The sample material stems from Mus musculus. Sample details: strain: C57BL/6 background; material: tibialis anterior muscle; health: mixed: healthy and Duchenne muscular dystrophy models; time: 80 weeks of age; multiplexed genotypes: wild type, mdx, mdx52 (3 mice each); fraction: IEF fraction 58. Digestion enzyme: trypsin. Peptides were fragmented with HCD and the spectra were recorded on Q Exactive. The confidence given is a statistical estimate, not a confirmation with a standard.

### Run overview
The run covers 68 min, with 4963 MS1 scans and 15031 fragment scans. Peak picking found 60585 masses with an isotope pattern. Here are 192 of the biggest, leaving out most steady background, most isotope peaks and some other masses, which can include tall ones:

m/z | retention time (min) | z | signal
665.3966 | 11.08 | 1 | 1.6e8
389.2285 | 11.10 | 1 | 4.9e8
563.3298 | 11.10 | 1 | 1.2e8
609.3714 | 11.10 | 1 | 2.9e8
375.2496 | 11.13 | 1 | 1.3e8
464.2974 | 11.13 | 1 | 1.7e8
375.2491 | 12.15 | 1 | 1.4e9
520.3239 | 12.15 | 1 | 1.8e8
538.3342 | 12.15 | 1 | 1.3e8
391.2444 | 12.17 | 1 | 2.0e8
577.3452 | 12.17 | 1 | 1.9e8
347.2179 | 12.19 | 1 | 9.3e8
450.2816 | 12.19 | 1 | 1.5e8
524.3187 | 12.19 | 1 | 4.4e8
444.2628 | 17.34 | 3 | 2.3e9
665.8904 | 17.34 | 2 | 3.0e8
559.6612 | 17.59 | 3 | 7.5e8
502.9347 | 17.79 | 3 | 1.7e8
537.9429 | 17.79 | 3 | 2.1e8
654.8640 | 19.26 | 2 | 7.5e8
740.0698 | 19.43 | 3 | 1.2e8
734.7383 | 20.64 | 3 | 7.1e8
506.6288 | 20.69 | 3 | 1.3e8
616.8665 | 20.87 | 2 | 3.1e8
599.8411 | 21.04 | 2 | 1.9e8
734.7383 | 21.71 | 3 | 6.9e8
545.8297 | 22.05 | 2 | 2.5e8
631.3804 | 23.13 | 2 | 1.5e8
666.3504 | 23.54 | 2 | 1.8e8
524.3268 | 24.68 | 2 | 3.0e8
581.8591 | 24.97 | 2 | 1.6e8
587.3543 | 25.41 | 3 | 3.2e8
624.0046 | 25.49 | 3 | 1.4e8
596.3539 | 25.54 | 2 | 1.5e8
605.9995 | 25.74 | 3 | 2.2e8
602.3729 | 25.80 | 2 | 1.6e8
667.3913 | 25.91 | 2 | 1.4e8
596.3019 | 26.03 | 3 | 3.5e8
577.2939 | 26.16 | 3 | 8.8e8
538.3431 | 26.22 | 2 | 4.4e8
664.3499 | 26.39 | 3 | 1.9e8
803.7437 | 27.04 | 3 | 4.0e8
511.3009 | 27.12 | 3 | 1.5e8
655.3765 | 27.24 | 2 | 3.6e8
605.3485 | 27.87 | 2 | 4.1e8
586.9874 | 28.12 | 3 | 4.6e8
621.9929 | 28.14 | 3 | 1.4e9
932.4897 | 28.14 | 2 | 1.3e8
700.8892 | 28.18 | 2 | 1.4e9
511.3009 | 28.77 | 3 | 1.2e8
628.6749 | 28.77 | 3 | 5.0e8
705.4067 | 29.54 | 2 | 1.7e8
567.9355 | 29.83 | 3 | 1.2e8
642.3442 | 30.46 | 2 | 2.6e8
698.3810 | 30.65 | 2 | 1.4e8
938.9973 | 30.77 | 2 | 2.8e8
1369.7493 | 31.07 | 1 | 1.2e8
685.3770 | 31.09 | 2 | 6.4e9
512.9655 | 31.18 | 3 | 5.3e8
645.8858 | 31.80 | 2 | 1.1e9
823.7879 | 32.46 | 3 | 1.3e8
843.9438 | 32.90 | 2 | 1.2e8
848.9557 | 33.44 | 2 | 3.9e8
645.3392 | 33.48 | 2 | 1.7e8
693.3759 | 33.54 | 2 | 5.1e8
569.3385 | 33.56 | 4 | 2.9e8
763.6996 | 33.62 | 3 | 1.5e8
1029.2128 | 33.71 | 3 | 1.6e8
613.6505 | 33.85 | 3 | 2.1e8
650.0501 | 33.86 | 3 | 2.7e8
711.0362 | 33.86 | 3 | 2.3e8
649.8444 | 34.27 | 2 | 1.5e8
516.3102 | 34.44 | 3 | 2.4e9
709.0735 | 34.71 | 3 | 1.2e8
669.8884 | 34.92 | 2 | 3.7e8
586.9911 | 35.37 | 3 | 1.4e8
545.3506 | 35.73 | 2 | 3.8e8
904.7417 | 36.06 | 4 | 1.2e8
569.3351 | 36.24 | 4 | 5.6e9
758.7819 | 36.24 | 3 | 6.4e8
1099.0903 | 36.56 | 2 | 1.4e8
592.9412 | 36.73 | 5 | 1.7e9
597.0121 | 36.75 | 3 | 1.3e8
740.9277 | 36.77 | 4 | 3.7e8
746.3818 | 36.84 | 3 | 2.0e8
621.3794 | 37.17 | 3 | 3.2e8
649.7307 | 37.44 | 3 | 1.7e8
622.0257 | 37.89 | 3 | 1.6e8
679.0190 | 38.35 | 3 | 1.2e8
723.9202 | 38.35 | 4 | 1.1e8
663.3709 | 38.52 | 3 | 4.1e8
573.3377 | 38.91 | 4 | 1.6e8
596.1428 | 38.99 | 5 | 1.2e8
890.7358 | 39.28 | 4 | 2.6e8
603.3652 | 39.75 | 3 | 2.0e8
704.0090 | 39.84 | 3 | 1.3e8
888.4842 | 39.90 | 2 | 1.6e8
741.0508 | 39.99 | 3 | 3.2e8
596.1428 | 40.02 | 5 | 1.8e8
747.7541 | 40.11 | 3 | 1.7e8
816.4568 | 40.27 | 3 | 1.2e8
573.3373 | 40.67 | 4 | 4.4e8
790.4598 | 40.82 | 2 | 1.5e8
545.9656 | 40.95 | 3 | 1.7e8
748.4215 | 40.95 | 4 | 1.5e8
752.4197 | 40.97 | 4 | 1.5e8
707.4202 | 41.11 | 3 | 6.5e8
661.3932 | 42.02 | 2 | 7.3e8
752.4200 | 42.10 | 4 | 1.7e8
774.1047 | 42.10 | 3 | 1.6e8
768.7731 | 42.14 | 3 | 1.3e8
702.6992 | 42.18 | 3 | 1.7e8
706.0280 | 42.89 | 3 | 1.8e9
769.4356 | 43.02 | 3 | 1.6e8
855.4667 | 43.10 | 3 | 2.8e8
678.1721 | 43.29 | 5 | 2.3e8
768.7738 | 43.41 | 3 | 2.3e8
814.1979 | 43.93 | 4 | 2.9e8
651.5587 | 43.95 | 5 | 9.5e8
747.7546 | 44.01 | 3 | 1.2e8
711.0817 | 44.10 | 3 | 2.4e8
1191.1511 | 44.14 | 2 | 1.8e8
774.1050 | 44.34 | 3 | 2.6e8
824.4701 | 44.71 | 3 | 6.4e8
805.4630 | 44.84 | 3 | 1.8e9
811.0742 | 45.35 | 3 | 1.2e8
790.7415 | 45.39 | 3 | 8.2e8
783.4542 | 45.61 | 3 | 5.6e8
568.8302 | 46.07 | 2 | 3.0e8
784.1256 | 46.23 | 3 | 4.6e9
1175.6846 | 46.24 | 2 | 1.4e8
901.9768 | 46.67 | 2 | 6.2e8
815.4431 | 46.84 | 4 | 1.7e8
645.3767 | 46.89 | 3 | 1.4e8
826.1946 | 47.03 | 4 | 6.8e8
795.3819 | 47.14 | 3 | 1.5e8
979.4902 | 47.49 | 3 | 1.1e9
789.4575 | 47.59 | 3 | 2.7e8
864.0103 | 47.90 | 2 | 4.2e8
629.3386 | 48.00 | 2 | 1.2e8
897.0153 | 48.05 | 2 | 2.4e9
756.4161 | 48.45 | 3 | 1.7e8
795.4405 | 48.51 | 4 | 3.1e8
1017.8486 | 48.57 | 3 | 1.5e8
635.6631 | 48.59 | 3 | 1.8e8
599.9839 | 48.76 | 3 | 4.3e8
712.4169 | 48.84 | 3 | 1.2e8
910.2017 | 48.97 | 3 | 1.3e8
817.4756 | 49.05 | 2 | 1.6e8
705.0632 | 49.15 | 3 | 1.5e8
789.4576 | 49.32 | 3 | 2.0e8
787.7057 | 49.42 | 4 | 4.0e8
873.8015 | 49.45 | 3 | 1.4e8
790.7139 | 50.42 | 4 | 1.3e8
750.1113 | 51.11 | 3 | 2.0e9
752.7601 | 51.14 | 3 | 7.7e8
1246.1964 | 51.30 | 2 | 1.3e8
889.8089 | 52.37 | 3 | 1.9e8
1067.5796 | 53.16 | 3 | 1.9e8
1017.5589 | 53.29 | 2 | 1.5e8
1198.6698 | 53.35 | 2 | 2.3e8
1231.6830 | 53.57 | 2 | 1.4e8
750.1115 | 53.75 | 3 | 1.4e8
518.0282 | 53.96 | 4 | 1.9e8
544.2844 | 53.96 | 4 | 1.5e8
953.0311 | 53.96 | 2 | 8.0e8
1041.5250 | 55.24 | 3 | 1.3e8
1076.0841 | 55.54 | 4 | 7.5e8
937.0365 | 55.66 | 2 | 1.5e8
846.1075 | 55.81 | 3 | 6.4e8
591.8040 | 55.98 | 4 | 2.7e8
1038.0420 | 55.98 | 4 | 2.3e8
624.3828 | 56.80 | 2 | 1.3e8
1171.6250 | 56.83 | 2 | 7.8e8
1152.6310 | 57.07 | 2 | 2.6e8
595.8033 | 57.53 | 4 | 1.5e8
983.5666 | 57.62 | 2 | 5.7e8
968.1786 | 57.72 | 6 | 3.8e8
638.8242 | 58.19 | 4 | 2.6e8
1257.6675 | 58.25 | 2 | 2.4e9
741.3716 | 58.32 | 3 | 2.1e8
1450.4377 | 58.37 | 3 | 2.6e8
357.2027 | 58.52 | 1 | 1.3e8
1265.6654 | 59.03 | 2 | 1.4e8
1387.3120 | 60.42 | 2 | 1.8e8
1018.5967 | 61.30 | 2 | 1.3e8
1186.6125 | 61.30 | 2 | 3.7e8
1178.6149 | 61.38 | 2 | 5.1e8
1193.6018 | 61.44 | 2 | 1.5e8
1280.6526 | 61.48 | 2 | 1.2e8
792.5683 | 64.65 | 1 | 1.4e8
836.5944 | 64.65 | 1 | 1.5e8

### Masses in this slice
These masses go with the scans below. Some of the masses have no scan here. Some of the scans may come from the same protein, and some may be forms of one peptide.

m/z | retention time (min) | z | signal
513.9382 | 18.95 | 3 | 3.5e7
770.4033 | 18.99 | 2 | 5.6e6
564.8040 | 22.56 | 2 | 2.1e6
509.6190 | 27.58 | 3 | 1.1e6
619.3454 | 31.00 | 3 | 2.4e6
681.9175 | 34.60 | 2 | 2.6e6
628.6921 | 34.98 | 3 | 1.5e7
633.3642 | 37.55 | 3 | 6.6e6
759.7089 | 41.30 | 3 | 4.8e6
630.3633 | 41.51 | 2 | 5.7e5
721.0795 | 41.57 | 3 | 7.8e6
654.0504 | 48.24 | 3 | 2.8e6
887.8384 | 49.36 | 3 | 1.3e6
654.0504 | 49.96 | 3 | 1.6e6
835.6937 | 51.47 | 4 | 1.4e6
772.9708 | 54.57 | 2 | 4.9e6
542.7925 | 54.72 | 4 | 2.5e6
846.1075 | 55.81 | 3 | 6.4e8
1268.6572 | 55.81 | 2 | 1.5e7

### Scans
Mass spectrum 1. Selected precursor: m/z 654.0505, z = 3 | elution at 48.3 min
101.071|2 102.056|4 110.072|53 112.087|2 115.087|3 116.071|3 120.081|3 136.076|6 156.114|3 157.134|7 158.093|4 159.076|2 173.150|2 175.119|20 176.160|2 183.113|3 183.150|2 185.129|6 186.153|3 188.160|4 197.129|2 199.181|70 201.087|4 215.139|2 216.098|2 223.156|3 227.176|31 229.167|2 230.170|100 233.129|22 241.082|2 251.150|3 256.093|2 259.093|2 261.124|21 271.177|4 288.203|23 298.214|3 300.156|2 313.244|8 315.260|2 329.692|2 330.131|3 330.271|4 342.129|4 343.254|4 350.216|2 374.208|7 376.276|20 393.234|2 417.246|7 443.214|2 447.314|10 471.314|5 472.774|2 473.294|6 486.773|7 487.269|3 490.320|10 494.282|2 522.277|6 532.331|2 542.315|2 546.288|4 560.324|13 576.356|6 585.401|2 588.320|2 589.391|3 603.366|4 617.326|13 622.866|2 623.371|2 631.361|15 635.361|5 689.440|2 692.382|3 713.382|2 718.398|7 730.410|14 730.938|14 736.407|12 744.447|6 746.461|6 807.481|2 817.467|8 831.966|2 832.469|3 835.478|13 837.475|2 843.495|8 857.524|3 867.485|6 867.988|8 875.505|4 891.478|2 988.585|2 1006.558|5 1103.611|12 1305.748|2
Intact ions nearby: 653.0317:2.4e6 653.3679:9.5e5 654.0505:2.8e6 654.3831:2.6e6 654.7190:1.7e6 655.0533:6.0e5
Labelled peaks: y1 +R (175.119), y2 +L (288.203), y3 +E (417.246), y4 +E (546.288), y5 +A (617.326), y6 +L (730.410), y7 +I (843.495), y8 +Y (1006.558), y9 +P (1103.611), y10++ +K[TMT6plex] (730.938), y12++ +SD (831.966), y13++ +A (867.485), b2 +IL (227.176), b3 +A (298.214), b6 +SDK[TMT6plex] (857.524), y1-NH3 (158.093), y2-NH3 (271.177), y6-NH3 (713.382), a2 (199.181), int. AEE (330.131), int. PYI (374.208), int. LAEE (443.214), int. SDK[TMT6plex]-H2O (542.315), int. SDK[TMT6plex] (560.324), int. ASDK[TMT6plex] (631.361), imm(E) (102.056), imm(R-NH3) (112.087), imm(Y) (136.076), whole tag (230.170), y12++ 13C (832.469), y13++ 13C (867.988)
Leading candidate: ILASDK[TMT6plex]PYILAEELR
Est. probability: 99%
Runners-up: none found

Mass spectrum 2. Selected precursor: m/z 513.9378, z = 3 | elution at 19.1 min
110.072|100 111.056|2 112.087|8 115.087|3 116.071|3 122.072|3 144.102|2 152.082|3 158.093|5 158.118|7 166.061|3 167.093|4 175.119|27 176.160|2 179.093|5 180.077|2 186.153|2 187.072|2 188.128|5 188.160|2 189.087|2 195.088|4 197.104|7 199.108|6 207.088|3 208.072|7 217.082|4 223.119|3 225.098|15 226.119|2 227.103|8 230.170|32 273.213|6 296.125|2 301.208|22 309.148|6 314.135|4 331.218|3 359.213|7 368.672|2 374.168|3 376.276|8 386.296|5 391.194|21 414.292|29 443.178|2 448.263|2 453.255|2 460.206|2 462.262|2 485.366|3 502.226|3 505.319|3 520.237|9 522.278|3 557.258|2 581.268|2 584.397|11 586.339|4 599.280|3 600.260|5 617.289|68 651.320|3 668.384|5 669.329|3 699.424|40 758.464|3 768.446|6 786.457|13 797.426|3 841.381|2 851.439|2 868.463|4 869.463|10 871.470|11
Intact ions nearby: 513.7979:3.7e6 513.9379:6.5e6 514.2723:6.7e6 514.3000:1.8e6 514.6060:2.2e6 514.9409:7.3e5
Labelled peaks: y1 +R (175.119), y3 +SE (391.194), y4 +E (520.237), y5 +P (617.289), y5++ (309.148), y7 +SH (841.381), b1 +[TMT6plex]-A (301.208), b2 +L (414.292), b4 +VA (584.397), b5 +D (699.424), b6 +S (786.457), b7++ +H (462.262), y1-NH3 (158.093), y3-NH3 (374.168), y4-H2O (502.226), y5-H2O (599.280), y5-NH3 (600.260), y6-H2O++ (368.672), b6-H2O (768.446), b7-H2O++ (453.255), a1 (273.213), a2 (386.296), a3 (485.366), a6 (758.464), int. AD (187.072), int. ES-CO (189.087), int. SH-CO (197.104), int. PE-CO (199.108), int. SH-H2O (207.088), int. ES (217.082), int. SH (225.098), int. PE (227.103), int. PES-H2O (296.125), int. PES (314.135), int. PESE (443.178), imm(H) (110.072), imm(R-NH3) (112.087), whole tag (230.170)
Leading candidate: [TMT6plex]-ALVADSHPESER
Est. probability: 99%
Runners-up: none found

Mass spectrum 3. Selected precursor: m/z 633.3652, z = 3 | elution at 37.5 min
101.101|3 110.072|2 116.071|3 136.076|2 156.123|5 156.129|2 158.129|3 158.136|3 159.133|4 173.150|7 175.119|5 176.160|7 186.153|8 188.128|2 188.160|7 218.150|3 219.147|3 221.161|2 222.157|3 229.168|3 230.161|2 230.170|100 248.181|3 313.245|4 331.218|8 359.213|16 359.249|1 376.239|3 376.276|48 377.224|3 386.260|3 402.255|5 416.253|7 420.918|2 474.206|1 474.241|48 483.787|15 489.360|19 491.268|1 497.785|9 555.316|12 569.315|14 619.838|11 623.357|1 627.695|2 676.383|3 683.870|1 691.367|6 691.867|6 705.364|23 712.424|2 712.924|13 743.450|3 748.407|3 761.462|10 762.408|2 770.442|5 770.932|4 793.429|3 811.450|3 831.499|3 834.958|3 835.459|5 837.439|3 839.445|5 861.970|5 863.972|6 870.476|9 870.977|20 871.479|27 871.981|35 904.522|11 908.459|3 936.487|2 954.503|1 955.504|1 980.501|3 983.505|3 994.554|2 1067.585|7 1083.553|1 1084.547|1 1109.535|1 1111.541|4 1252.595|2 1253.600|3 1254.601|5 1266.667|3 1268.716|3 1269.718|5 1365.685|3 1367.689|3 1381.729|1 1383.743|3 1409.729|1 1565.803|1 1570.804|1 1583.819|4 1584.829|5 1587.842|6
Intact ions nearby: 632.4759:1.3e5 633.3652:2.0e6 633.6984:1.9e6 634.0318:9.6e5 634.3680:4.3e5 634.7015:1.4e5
Labelled peaks: y1 +K[TMT6plex] (376.276), y2 +I (489.360), y4 +EE[Methyl] (761.462), y5 +E[Methyl] (904.522), y6 +Y (1067.585), y7++ +K[TMT6plex] (712.924), y8++ +D (770.442), b1 +[TMT6plex]-E (359.213), b2 +D (474.241), b3 +K[TMT6plex] (831.499), b3++ (416.253), b4 +Y (994.554), b4++ (497.785), b5++ +E[Methyl] (569.315), b6 +E (1266.667), b7 +E[Methyl] (1409.729), b7++ (705.364), y1-NH3 (359.249), y4-H2O (743.450), a1 (331.218), a7 (1381.729), int. K[TMT6plex]YE[Methyl]E (793.429), imm(Y) (136.076), whole tag (230.170)
Leading candidate: [TMT6plex]-EDK[TMT6plex]YE[Methyl]EE[Methyl]IK[TMT6plex]
Est. probability: 80%
Runners-up: [TMT6plex]-EDK[TMT6plex]YE[Methyl]E[Methyl]EIK[TMT6plex], 10%
These differ only in where the modification sits.

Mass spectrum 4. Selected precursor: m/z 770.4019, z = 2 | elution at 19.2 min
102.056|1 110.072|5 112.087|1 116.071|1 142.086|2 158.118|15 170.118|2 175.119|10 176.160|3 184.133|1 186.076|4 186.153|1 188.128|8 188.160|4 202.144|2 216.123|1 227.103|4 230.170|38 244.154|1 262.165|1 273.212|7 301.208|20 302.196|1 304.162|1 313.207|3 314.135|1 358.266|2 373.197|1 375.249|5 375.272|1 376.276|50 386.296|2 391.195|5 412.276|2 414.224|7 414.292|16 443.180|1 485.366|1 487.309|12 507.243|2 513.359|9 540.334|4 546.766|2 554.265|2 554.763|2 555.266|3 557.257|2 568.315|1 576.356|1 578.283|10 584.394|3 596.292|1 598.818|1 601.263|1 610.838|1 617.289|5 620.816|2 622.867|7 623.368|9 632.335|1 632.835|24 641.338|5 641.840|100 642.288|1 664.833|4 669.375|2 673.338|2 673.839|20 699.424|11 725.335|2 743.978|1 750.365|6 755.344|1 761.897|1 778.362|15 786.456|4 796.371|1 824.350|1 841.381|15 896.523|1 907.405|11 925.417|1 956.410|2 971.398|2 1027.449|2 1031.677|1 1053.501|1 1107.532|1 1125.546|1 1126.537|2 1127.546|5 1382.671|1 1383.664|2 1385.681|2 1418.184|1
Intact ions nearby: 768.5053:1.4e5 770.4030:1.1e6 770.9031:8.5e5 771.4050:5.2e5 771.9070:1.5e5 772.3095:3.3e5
Same neutral mass as scan 2, in a different charge state and at about the same time. The peaks in common include that scan's b2, b4, b5, b6, y1, y3, y5 and y7.
Labelled peaks: y1 +R (175.119), y2 +E (304.162), y3 +S (391.195), y5 +PE (617.289), y7 +SH (841.381), y8 +D (956.410), y9 +A (1027.449), b1 +[TMT6plex]-A (301.208), b2 +L (414.292), b3 +V (513.359), b4 +A (584.394), b5 +D (699.424), b6 +S (786.456), y7-NH3 (824.350), a1 (273.212), a2 (386.296), a3 (485.366), parent-NH3++ (761.897), int. PES (314.135), int. PESE (443.180), imm(E) (102.056), imm(H) (110.072), imm(R-NH3) (112.087), whole tag (230.170)
Leading candidate: [TMT6plex]-ALVADSHPESER
Est. probability: 99%
Runners-up: none found

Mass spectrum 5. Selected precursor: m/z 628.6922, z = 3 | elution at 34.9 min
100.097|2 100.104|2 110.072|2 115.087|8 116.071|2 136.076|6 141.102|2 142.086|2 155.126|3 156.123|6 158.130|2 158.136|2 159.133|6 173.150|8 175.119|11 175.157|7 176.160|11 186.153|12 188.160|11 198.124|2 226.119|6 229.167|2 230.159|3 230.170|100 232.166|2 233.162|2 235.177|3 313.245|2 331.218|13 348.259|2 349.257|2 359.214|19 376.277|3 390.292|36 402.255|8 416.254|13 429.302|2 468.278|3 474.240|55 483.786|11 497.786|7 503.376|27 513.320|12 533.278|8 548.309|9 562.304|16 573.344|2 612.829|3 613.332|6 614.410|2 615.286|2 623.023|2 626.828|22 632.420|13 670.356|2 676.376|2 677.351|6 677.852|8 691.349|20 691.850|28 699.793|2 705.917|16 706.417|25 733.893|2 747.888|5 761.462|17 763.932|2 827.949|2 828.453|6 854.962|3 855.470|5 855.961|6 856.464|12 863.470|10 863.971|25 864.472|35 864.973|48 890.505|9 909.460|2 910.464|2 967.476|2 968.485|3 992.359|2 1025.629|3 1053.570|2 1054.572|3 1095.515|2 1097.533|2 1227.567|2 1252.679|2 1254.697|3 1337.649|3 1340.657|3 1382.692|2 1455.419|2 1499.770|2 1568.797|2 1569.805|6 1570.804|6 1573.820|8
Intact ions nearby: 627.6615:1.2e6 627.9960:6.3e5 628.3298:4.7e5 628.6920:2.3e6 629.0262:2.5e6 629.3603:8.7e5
Labelled peaks: nothing assigned
Leading candidate: unidentified

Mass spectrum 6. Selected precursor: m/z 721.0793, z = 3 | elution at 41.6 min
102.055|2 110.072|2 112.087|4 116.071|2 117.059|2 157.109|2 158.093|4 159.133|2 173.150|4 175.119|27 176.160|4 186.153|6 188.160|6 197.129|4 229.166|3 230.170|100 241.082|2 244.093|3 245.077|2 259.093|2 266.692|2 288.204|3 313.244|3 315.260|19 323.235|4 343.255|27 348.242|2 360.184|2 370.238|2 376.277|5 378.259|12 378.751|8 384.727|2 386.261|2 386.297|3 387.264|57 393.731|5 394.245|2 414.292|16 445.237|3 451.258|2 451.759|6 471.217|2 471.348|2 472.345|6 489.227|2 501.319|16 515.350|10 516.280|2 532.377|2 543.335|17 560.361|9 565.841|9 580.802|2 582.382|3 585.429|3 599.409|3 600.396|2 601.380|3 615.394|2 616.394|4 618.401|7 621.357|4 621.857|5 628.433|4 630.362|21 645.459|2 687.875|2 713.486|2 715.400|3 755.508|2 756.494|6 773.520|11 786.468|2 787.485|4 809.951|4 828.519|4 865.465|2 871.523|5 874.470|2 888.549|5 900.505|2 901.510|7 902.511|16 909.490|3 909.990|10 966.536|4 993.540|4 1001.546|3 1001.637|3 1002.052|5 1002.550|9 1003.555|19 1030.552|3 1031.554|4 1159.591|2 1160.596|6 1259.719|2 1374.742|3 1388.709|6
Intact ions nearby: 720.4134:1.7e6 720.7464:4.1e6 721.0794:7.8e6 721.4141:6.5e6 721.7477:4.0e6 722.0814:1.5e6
Labelled peaks: y1 +K[TMT6plex] (376.277), y5 (773.520), y5++ (387.264), y6 +D (888.549), y7 +L (1001.637), y7++ (501.319), y8++ +E (565.841), b7 (1031.554), b7++ (516.280), b8 +E (1160.596), b8++ (580.802), b10 +LD (1388.709), y5-NH3 (756.494), y5-NH3++ (378.751), y6-NH3 (871.523), a7 (1003.555), parent-NH3+++ (715.400), imm(E) (102.055), imm(R-NH3) (112.087), whole tag (230.170)
Leading candidate: [TMT6plex]-ENAAM[Oxidation]RLELDALRGK[TMT6plex]
Est. probability: 50%
Runners-up: none of these, 50%

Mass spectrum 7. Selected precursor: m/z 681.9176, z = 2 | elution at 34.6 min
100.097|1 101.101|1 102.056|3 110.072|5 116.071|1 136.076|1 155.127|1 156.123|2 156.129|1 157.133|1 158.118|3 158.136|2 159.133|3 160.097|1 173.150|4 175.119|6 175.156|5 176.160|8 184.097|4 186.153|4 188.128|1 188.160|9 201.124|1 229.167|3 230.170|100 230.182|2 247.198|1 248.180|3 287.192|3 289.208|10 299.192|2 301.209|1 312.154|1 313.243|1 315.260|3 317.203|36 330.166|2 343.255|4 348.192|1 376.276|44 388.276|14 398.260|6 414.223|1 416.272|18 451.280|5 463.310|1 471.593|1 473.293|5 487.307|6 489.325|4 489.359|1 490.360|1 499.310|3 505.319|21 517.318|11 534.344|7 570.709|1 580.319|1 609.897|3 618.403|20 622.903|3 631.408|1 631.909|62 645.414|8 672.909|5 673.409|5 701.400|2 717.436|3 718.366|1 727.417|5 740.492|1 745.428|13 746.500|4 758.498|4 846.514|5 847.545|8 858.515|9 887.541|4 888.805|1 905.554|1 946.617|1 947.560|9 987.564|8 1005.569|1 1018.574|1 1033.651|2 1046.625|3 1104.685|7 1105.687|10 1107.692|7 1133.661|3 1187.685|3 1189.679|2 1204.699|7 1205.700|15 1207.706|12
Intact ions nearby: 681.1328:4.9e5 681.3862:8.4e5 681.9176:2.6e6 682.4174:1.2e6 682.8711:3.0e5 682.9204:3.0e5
Labelled peaks: y1 +K[TMT6plex] (376.276), y2 +E (505.319), y3 +L (618.403), y4 +K[Succinyl] (846.514), y5 +T (947.560), y6 +V (1046.625), b1 +[TMT6plex]-S (317.203), b2 +V (416.272), b3 +T (517.318), b4 +K[Succinyl] (745.428), b5 +L (858.515), b6 +E (987.564), y2-H2O (487.307), b2-H2O (398.260), b3-H2O (499.310), b4-H2O (727.417), a1 (289.208), a2 (388.276), a3 (489.325), a4 (717.436), parent-H2O++ (672.909), parent-NH3++ (673.409), imm(E) (102.056), whole tag (230.170)
Leading candidate: [TMT6plex]-SVTK[Succinyl]LEK[TMT6plex]
Est. probability: 90%
Runners-up: none found

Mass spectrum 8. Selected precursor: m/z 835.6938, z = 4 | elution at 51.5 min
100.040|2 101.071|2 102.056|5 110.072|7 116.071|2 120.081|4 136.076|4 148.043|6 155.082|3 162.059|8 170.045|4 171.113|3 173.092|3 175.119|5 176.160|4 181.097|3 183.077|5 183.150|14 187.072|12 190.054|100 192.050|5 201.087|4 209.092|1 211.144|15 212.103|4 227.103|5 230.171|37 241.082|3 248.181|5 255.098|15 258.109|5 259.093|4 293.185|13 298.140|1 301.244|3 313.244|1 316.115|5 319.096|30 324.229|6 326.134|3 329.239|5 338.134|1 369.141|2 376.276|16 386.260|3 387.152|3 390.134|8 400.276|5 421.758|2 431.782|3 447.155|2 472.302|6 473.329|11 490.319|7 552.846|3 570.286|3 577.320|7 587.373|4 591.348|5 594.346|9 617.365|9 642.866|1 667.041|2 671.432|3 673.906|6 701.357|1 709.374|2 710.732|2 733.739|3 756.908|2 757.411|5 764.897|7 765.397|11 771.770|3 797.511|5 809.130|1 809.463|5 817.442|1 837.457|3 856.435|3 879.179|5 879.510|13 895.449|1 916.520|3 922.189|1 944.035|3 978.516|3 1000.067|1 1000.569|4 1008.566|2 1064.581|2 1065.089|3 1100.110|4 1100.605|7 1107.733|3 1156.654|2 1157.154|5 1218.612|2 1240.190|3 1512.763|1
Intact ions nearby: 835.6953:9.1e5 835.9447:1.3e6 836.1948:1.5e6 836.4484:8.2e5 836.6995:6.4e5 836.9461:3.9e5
Labelled peaks: nothing assigned
Leading candidate: none found

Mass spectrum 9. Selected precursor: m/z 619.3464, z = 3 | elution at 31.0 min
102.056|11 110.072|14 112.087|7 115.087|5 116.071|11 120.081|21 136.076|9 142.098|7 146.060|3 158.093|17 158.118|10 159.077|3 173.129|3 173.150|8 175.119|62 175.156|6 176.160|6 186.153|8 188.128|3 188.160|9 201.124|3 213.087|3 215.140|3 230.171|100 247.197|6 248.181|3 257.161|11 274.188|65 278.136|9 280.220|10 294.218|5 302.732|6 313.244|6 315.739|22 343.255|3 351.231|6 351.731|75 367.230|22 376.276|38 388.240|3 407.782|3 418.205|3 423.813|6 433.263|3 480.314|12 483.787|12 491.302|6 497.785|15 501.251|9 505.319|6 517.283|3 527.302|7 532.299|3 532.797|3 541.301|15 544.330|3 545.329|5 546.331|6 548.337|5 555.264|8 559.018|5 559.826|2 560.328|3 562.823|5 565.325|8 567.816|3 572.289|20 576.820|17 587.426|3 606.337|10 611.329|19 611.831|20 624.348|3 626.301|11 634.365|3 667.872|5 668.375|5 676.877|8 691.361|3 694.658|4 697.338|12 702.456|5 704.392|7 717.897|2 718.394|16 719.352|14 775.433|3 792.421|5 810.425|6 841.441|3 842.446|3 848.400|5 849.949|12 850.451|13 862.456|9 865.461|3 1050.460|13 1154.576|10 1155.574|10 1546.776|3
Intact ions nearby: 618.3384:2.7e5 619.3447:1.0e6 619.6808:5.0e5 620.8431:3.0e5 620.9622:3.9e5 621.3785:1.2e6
Labelled peaks: y1 +R (175.119), y2 +V (274.188), y6 (704.392), y7 +A (775.433), y8 +S (862.456), y10 +YE (1154.576), b1 +[TMT6plex]-K[TMT6plex] (587.426), b1++ (294.218), b2 +D (702.456), b2++ (351.731), b3++ +Y (433.263), b4++ +E (497.785), b5++ +S (541.301), b6++ +A (576.820), b8++ +SL (676.877), y1-NH3 (158.093), y2-NH3 (257.161), y11-H2O++ (626.301), b5-H2O++ (532.299), b6-H2O++ (567.816), b7-H2O++ (611.329), b8-H2O++ (667.872), b9-H2O++ (718.394), int. SA (159.077), int. SL-CO (173.129), int. SL (201.124), int. LT (215.140), imm(E) (102.056), imm(R-NH3) (112.087), imm(Y) (136.076), whole tag (230.171), b5-H2O++ 13C (532.797), b7-H2O++ 13C (611.831), b8-H2O++ 13C (668.375), y10 13C (1155.574)
Leading candidate: [TMT6plex]-K[TMT6plex]DYESASLTEVR
Est. probability: 99%
Runners-up: none found

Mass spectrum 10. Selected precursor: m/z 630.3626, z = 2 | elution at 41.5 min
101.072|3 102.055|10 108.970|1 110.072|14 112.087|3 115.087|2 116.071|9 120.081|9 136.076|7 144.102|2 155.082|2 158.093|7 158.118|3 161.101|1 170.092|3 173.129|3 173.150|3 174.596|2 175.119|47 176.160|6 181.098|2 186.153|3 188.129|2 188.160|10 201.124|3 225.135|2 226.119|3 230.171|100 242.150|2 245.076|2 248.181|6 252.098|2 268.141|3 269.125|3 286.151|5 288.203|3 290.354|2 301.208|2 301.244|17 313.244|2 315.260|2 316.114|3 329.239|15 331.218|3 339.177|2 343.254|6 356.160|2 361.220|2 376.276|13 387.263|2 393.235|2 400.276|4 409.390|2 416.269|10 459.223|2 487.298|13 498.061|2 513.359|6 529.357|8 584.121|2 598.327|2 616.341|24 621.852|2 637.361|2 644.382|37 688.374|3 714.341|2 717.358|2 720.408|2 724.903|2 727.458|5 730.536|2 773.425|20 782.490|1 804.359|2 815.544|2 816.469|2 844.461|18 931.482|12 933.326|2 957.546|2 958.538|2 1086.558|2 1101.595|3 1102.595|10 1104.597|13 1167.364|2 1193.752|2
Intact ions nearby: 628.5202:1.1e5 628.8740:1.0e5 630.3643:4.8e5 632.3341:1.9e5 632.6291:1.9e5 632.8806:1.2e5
Labelled peaks: y1 +R (175.119), y4 +ALQ (487.298), y5 +E (616.341), y8 +SLD (931.482), b1 +[TMT6plex]-V (329.239), b2 +S (416.269), b3 +L (529.357), b4 +D (644.382), b5 +E (773.425), b6 +A (844.461), b7 +L (957.546), y1-NH3 (158.093), y2-NH3 (286.151), y5-H2O (598.327), y6-NH3 (714.341), a1 (301.244), a6 (816.469), parent-NH3++ (621.852), int. SL-CO (173.129), int. SL (201.124), int. LQ (242.150), int. DE (245.076), int. DEA (316.114), imm(Q) (101.072), imm(E) (102.055), imm(R-NH3) (112.087), whole tag (230.171)
Leading candidate: [TMT6plex]-VSLDEALQR
Est. probability: 99%
Runners-up: none found

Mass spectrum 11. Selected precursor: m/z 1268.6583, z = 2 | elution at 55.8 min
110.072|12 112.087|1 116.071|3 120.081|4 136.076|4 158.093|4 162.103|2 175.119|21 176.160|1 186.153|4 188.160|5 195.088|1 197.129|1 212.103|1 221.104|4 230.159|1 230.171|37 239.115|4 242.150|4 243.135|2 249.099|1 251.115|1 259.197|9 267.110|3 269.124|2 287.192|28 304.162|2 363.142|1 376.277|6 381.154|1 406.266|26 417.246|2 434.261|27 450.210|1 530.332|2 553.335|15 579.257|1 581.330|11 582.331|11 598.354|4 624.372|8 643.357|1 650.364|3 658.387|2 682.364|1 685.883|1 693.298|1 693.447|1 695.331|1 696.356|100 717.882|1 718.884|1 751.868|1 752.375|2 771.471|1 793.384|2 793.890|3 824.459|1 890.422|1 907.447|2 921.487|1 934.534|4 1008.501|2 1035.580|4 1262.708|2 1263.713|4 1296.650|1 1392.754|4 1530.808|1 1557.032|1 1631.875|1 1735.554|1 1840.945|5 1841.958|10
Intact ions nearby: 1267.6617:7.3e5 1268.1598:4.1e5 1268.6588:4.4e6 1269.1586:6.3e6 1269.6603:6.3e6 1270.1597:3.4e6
Labelled peaks: y1 +R (175.119), y2 +E (304.162), y3 +L (417.246), y4 +L (530.332), y5 +Q (658.387), y6 +L (771.471), y7 +Y (934.534), y8 +T (1035.580), y10 +NL (1262.708), y15 (1840.945), b1 +[TMT6plex]-G (287.192), b2 +F (434.261), b3 +F (581.330), b4 +D (696.356), b6 +PN (907.447), b7 +T (1008.501), y1-NH3 (158.093), b6-NH3 (890.422), b12-NH3++ (793.384), a1 (259.197), a2 (406.266), a3 (553.335), int. PN (212.103), int. TH-H2O (221.104), int. TH (239.115), int. LQ (242.150), int. LE (243.135), int. HE-H2O (249.099), int. HE (267.110), int. HEN-H2O (363.142), int. HEN (381.154), int. PNTH (450.210), int. PNTHE (579.257), int. PNTHEN (693.298), imm(H) (110.072), imm(R-NH3) (112.087), imm(F) (120.081), imm(Y) (136.076), whole tag (230.171), b12-NH3++ 13C (793.890), y15 13C (1841.958)
Leading candidate: [TMT6plex]-GFFDPNTHENLTYLQLLER
Est. probability: 99%
Runners-up: none found

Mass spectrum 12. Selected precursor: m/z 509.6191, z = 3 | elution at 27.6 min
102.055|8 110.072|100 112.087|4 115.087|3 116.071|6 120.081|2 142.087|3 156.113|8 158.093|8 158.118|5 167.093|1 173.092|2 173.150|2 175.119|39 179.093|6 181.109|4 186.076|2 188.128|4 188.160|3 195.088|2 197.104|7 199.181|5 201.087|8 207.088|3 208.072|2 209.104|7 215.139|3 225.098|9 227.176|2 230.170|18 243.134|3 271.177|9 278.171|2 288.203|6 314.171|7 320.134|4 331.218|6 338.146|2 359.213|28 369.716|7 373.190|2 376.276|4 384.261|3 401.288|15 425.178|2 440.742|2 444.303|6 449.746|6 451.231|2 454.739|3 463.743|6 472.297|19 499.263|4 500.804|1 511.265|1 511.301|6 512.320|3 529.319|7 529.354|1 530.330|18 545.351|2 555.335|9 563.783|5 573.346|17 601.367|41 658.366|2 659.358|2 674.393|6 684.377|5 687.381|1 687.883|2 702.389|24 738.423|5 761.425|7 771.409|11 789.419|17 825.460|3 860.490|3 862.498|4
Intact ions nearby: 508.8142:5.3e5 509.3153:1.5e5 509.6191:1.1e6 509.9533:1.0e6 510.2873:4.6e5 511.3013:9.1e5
Labelled peaks: y1 +R (175.119), y2 +I (288.203), y3 +I (401.288), y4 +E (530.330), y5 +A (601.367), y6 +H (738.423), y6++ (369.716), y7 +S (825.460), b1 +[TMT6plex]-E (359.213), b2 +L (472.297), b3 +T (573.346), b4 +E (702.389), b5 +S (789.419), b6++ +H (463.743), b7++ +A (499.263), b8++ +E (563.783), y1-NH3 (158.093), y2-NH3 (271.177), y3-NH3 (384.261), y4-H2O (512.320), b3-H2O (555.335), b4-H2O (684.377), b5-H2O (771.409), b6-H2O++ (454.739), a1 (331.218), a2 (444.303), a3 (545.351), a4 (674.393), a5 (761.425), int. AE-CO (173.092), int. HA-CO (181.109), int. SH-CO (197.104), int. II-CO (199.181), int. AE (201.087), int. SH-H2O (207.088), int. HA (209.104), int. LT (215.139), int. SH (225.098), int. II (227.176), int. EI (243.134), int. AEI (314.171), int. HAE-H2O (320.134), int. HAE (338.146), int. ESHA (425.178), int. HAEI (451.231), imm(E) (102.055), imm(H) (110.072), imm(R-NH3) (112.087), whole tag (230.170)
Leading candidate: [TMT6plex]-ELTESHAEIIR
Est. probability: 99%
Runners-up: none found

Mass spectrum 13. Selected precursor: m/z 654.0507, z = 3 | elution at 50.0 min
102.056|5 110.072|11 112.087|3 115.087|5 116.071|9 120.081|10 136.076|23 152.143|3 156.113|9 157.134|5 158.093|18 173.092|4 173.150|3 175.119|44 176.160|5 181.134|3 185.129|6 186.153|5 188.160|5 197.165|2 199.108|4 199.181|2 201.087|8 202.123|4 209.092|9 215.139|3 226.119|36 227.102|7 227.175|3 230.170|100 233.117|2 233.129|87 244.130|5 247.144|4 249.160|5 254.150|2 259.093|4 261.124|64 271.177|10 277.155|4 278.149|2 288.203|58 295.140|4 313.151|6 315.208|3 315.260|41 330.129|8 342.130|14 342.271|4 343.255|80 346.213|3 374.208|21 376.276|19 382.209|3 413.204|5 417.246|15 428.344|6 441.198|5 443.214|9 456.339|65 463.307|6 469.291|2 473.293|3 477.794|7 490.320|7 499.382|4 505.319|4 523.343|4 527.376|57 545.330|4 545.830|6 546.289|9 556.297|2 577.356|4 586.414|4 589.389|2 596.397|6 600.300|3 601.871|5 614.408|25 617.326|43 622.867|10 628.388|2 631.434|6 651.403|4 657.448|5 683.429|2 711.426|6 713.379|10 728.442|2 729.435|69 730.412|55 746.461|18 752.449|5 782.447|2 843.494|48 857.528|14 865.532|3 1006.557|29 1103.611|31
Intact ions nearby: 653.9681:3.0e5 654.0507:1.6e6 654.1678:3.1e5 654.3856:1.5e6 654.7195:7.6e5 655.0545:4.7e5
The same precursor as scan 1, but 2 min later. Shared peaks include that scan's y2, y3, y4, y5, y6, y7, y8 and y9.
Labelled peaks: y1 +R (175.119), y2 +L (288.203), y3 +E (417.246), y4 +E (546.289), y5 +A (617.326), y6 +L (730.412), y7 +I (843.494), y8 +Y (1006.557), y9 +P (1103.611), b2 +IL (227.175), b6 (857.528), b7++ +P (477.794), y1-NH3 (158.093), y2-NH3 (271.177), y5-NH3 (600.300), y6-NH3 (713.379), a2 (199.181), int. AEE (330.129), int. PYI (374.208), int. LAEE (443.214), imm(E) (102.056), imm(R-NH3) (112.087), imm(Y) (136.076), whole tag (230.170)
Leading candidate: ILASDK[TMT6plex]PYILAEELR
Est. probability: 99%
Runners-up: none found

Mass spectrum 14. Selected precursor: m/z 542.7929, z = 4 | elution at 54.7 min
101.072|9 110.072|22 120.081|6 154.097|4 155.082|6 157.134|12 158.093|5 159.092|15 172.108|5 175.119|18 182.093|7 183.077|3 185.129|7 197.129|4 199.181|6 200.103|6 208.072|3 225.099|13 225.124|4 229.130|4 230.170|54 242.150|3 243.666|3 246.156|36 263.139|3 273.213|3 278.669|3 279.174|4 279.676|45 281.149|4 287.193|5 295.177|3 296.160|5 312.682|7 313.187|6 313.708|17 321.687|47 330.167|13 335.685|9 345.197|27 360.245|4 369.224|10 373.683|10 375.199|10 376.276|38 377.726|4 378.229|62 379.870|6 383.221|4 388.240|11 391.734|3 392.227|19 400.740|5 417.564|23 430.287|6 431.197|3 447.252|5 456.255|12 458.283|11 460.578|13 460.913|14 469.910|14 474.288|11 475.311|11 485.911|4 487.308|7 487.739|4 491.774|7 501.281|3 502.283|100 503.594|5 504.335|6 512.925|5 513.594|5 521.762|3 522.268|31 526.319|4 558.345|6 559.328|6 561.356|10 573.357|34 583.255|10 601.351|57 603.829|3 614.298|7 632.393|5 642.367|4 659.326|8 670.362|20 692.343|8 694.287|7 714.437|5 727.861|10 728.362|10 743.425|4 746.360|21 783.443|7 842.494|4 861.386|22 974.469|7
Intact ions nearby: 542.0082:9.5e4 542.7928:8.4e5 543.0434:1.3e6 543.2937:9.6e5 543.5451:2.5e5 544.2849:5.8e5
Labelled peaks: y1 +K[TMT6plex] (376.276), y2 +Q (504.335), y3 +G (561.356), y4 +A (632.393), y8++ (614.298), y10++ +GV (692.343), y11++ +A (727.861), b1 +[TMT6plex]-G (287.193), b2 +T (388.240), b3 +N (502.283), b4 +V (601.351), b5 +I (714.437), b7 +AG (842.494), y2-NH3 (487.308), a2 (360.245), a3 (474.288), a4 (573.357), int. IAG (242.150), imm(Q) (101.072), imm(W) (159.092), whole tag (230.170), y11++ 13C (728.362)
Leading candidate: [TMT6plex]-GTNVIAGVWLEEAGQK[TMT6plex] and a calcium ion in place of two protons (+37.947 Da), position not fixed by the fragments
Est. probability: 90%
Runners-up: none found

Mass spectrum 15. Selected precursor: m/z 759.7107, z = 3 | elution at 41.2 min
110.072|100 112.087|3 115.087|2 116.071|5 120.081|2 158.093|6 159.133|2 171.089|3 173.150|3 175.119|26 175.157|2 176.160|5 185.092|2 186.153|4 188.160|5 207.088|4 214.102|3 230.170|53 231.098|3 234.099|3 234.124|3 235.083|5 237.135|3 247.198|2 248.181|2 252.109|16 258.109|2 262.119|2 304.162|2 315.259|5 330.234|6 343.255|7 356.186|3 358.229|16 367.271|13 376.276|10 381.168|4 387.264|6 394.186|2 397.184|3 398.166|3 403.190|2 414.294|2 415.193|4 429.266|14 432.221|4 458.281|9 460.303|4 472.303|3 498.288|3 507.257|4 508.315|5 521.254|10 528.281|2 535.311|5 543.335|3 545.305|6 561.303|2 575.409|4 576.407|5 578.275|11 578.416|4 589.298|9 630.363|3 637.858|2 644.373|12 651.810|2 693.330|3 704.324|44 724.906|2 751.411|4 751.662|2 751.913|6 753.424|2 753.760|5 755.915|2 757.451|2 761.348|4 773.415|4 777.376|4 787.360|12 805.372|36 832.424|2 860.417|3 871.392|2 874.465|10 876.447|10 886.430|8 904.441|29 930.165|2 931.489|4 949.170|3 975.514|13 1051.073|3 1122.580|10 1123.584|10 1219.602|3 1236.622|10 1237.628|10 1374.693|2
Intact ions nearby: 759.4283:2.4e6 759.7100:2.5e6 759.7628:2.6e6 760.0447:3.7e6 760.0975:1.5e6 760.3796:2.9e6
Labelled peaks: y1 +R (175.119), y2 +E (304.162), y3 +Q (432.221), y4 +I (545.305), y5 +V (644.373), y6 +E (773.415), y7 +T (874.465), y8 +T (975.514), y9 +F (1122.580), y10 +N (1236.622), b1 +[TMT6plex]-Q (358.229), b2 +A (429.266), b3 +C[Carbamidomethyl] (589.298), b4 +D (704.324), b5 +T (805.372), b6 +V (904.441), b7++ +H (521.254), b8++ +N (578.275), b9++ +F (651.810), y1-NH3 (158.093), y3-NH3 (415.193), y4-NH3 (528.281), y10-NH3 (1219.602), b5-H2O (787.360), b6-H2O (886.430), b10-H2O++ (693.330), a1 (330.234), a3 (561.303), a5 (777.376), a6 (876.447), int. TE (231.098), int. NF-CO (234.124), int. VH (237.135), int. HN (252.109), int. QE (258.109), int. NF (262.119), imm(H) (110.072), imm(R-NH3) (112.087), imm(F) (120.081), whole tag (230.170), y9 13C (1123.584), y10 13C (1237.628)
Leading candidate: [TMT6plex]-QAC[Carbamidomethyl]DTVHNFTTEVIQER
Est. probability: 99%
Runners-up: none found

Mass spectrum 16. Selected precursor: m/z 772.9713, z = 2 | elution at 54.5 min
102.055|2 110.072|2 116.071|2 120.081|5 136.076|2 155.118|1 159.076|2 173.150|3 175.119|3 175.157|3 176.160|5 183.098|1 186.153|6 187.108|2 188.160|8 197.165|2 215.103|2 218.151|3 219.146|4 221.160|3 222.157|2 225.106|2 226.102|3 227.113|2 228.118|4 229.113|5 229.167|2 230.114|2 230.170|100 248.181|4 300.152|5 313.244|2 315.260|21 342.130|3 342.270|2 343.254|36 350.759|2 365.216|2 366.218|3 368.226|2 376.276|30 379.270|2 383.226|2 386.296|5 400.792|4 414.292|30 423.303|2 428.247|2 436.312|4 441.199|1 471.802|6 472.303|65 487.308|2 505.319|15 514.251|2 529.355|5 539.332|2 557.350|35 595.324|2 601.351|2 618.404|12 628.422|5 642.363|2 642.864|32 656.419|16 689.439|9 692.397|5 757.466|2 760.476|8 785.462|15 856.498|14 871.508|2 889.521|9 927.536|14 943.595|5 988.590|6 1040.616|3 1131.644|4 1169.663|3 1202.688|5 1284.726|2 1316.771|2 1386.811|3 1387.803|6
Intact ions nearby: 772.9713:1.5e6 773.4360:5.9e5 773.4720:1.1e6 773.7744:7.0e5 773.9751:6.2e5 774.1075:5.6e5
Labelled peaks: y1 +K[TMT6plex] (376.276), y2 +E (505.319), y3 +L (618.404), y4 +A (689.439), y5 +A (760.476), y6 +E (889.521), y7 +V (988.590), y8 +E[Methyl] (1131.644), y9 +A (1202.688), b1 +[TMT6plex]-L (343.254), b2 +A (414.292), b3 +E[Methyl] (557.350), b4 +V (656.419), b5 +E (785.462), b6 +A (856.498), b7 +A (927.536), b8 +L (1040.616), b9 +E (1169.663), y2-H2O (487.308), y6-H2O (871.508), a1 (315.260), a2 (386.296), a3 (529.355), a4 (628.422), a5 (757.466), int. AE[Methyl]-CO (187.108), int. AE[Methyl] (215.103), imm(E) (102.055), whole tag (230.170)
Leading candidate: [TMT6plex]-LAE[Methyl]VEAALEK[TMT6plex]
Est. probability: 90%
Runners-up: none found

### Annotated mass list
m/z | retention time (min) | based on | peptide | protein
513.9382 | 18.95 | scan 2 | [TMT6plex]-ALVADSHPESER | Sptbn1
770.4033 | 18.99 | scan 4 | [TMT6plex]-ALVADSHPESER | Sptbn1
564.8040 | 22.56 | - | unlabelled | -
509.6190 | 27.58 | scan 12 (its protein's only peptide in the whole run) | [TMT6plex]-ELTESHAEIIR | Abca8b (rests on one peptide)
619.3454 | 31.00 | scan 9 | [TMT6plex]-K[TMT6plex]DYESASLTEVR | Actn2
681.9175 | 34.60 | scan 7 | [TMT6plex]-SVTK[Succinyl]LEK[TMT6plex] | Tpm1
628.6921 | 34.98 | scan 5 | unlabelled | -
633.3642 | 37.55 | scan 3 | [TMT6plex]-EDK[TMT6plex]YE[Methyl]EE[Methyl]IK[TMT6plex] (site uncertain) | Tpm1 (or a close relative)
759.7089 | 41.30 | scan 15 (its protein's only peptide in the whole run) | [TMT6plex]-QAC[Carbamidomethyl]DTVHNFTTEVIQER | Cyp4f39 (rests on one peptide)
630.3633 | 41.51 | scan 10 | [TMT6plex]-VSLDEALQR | Plec
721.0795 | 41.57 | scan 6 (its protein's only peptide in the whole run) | [TMT6plex]-ENAAM[Oxidation]RLELDALRGK[TMT6plex] (uncertain) | Maff, if the peptide is right (rests on one peptide)
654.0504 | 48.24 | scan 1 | ILASDK[TMT6plex]PYILAEELR | Actn2
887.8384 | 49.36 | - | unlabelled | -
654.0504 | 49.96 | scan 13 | ILASDK[TMT6plex]PYILAEELR | Actn2
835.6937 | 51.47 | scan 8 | unlabelled | -
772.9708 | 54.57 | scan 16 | [TMT6plex]-LAE[Methyl]VEAALEK[TMT6plex] | Plec
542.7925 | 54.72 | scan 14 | [TMT6plex]-GTNVIAGVWLEEAGQK[TMT6plex] with a calcium ion in place of two protons (+37.947 Da) (unlocalised) | Plec
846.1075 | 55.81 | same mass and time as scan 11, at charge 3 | [TMT6plex]-GFFDPNTHENLTYLQLLER | Plec (or a close relative)
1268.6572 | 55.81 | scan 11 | [TMT6plex]-GFFDPNTHENLTYLQLLER | Plec (or a close relative)

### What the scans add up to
- Scans 1, 9 and 13: 2 peptides of Alpha-actinin-2 (Actn2, Q9JI91). These scans cover residues 427-438 and 837-851 of its 894 residues.
- Scans 3 and 7: 2 peptides of Tropomyosin alpha-1 chain (Tpm1, P58771). These scans cover residues 218-226 and 245-251 of its 284 residues. 1 of the peptides could also come from a close relative.
- Scans 10, 11, 14 and 16: 4 peptides of Plectin (Plec, Q9QXS1). These scans cover residues 1507-1516, 2996-3014, 3166-3181 and 4550-4558 of its 4691 residues. 1 of the peptides could also come from a close relative.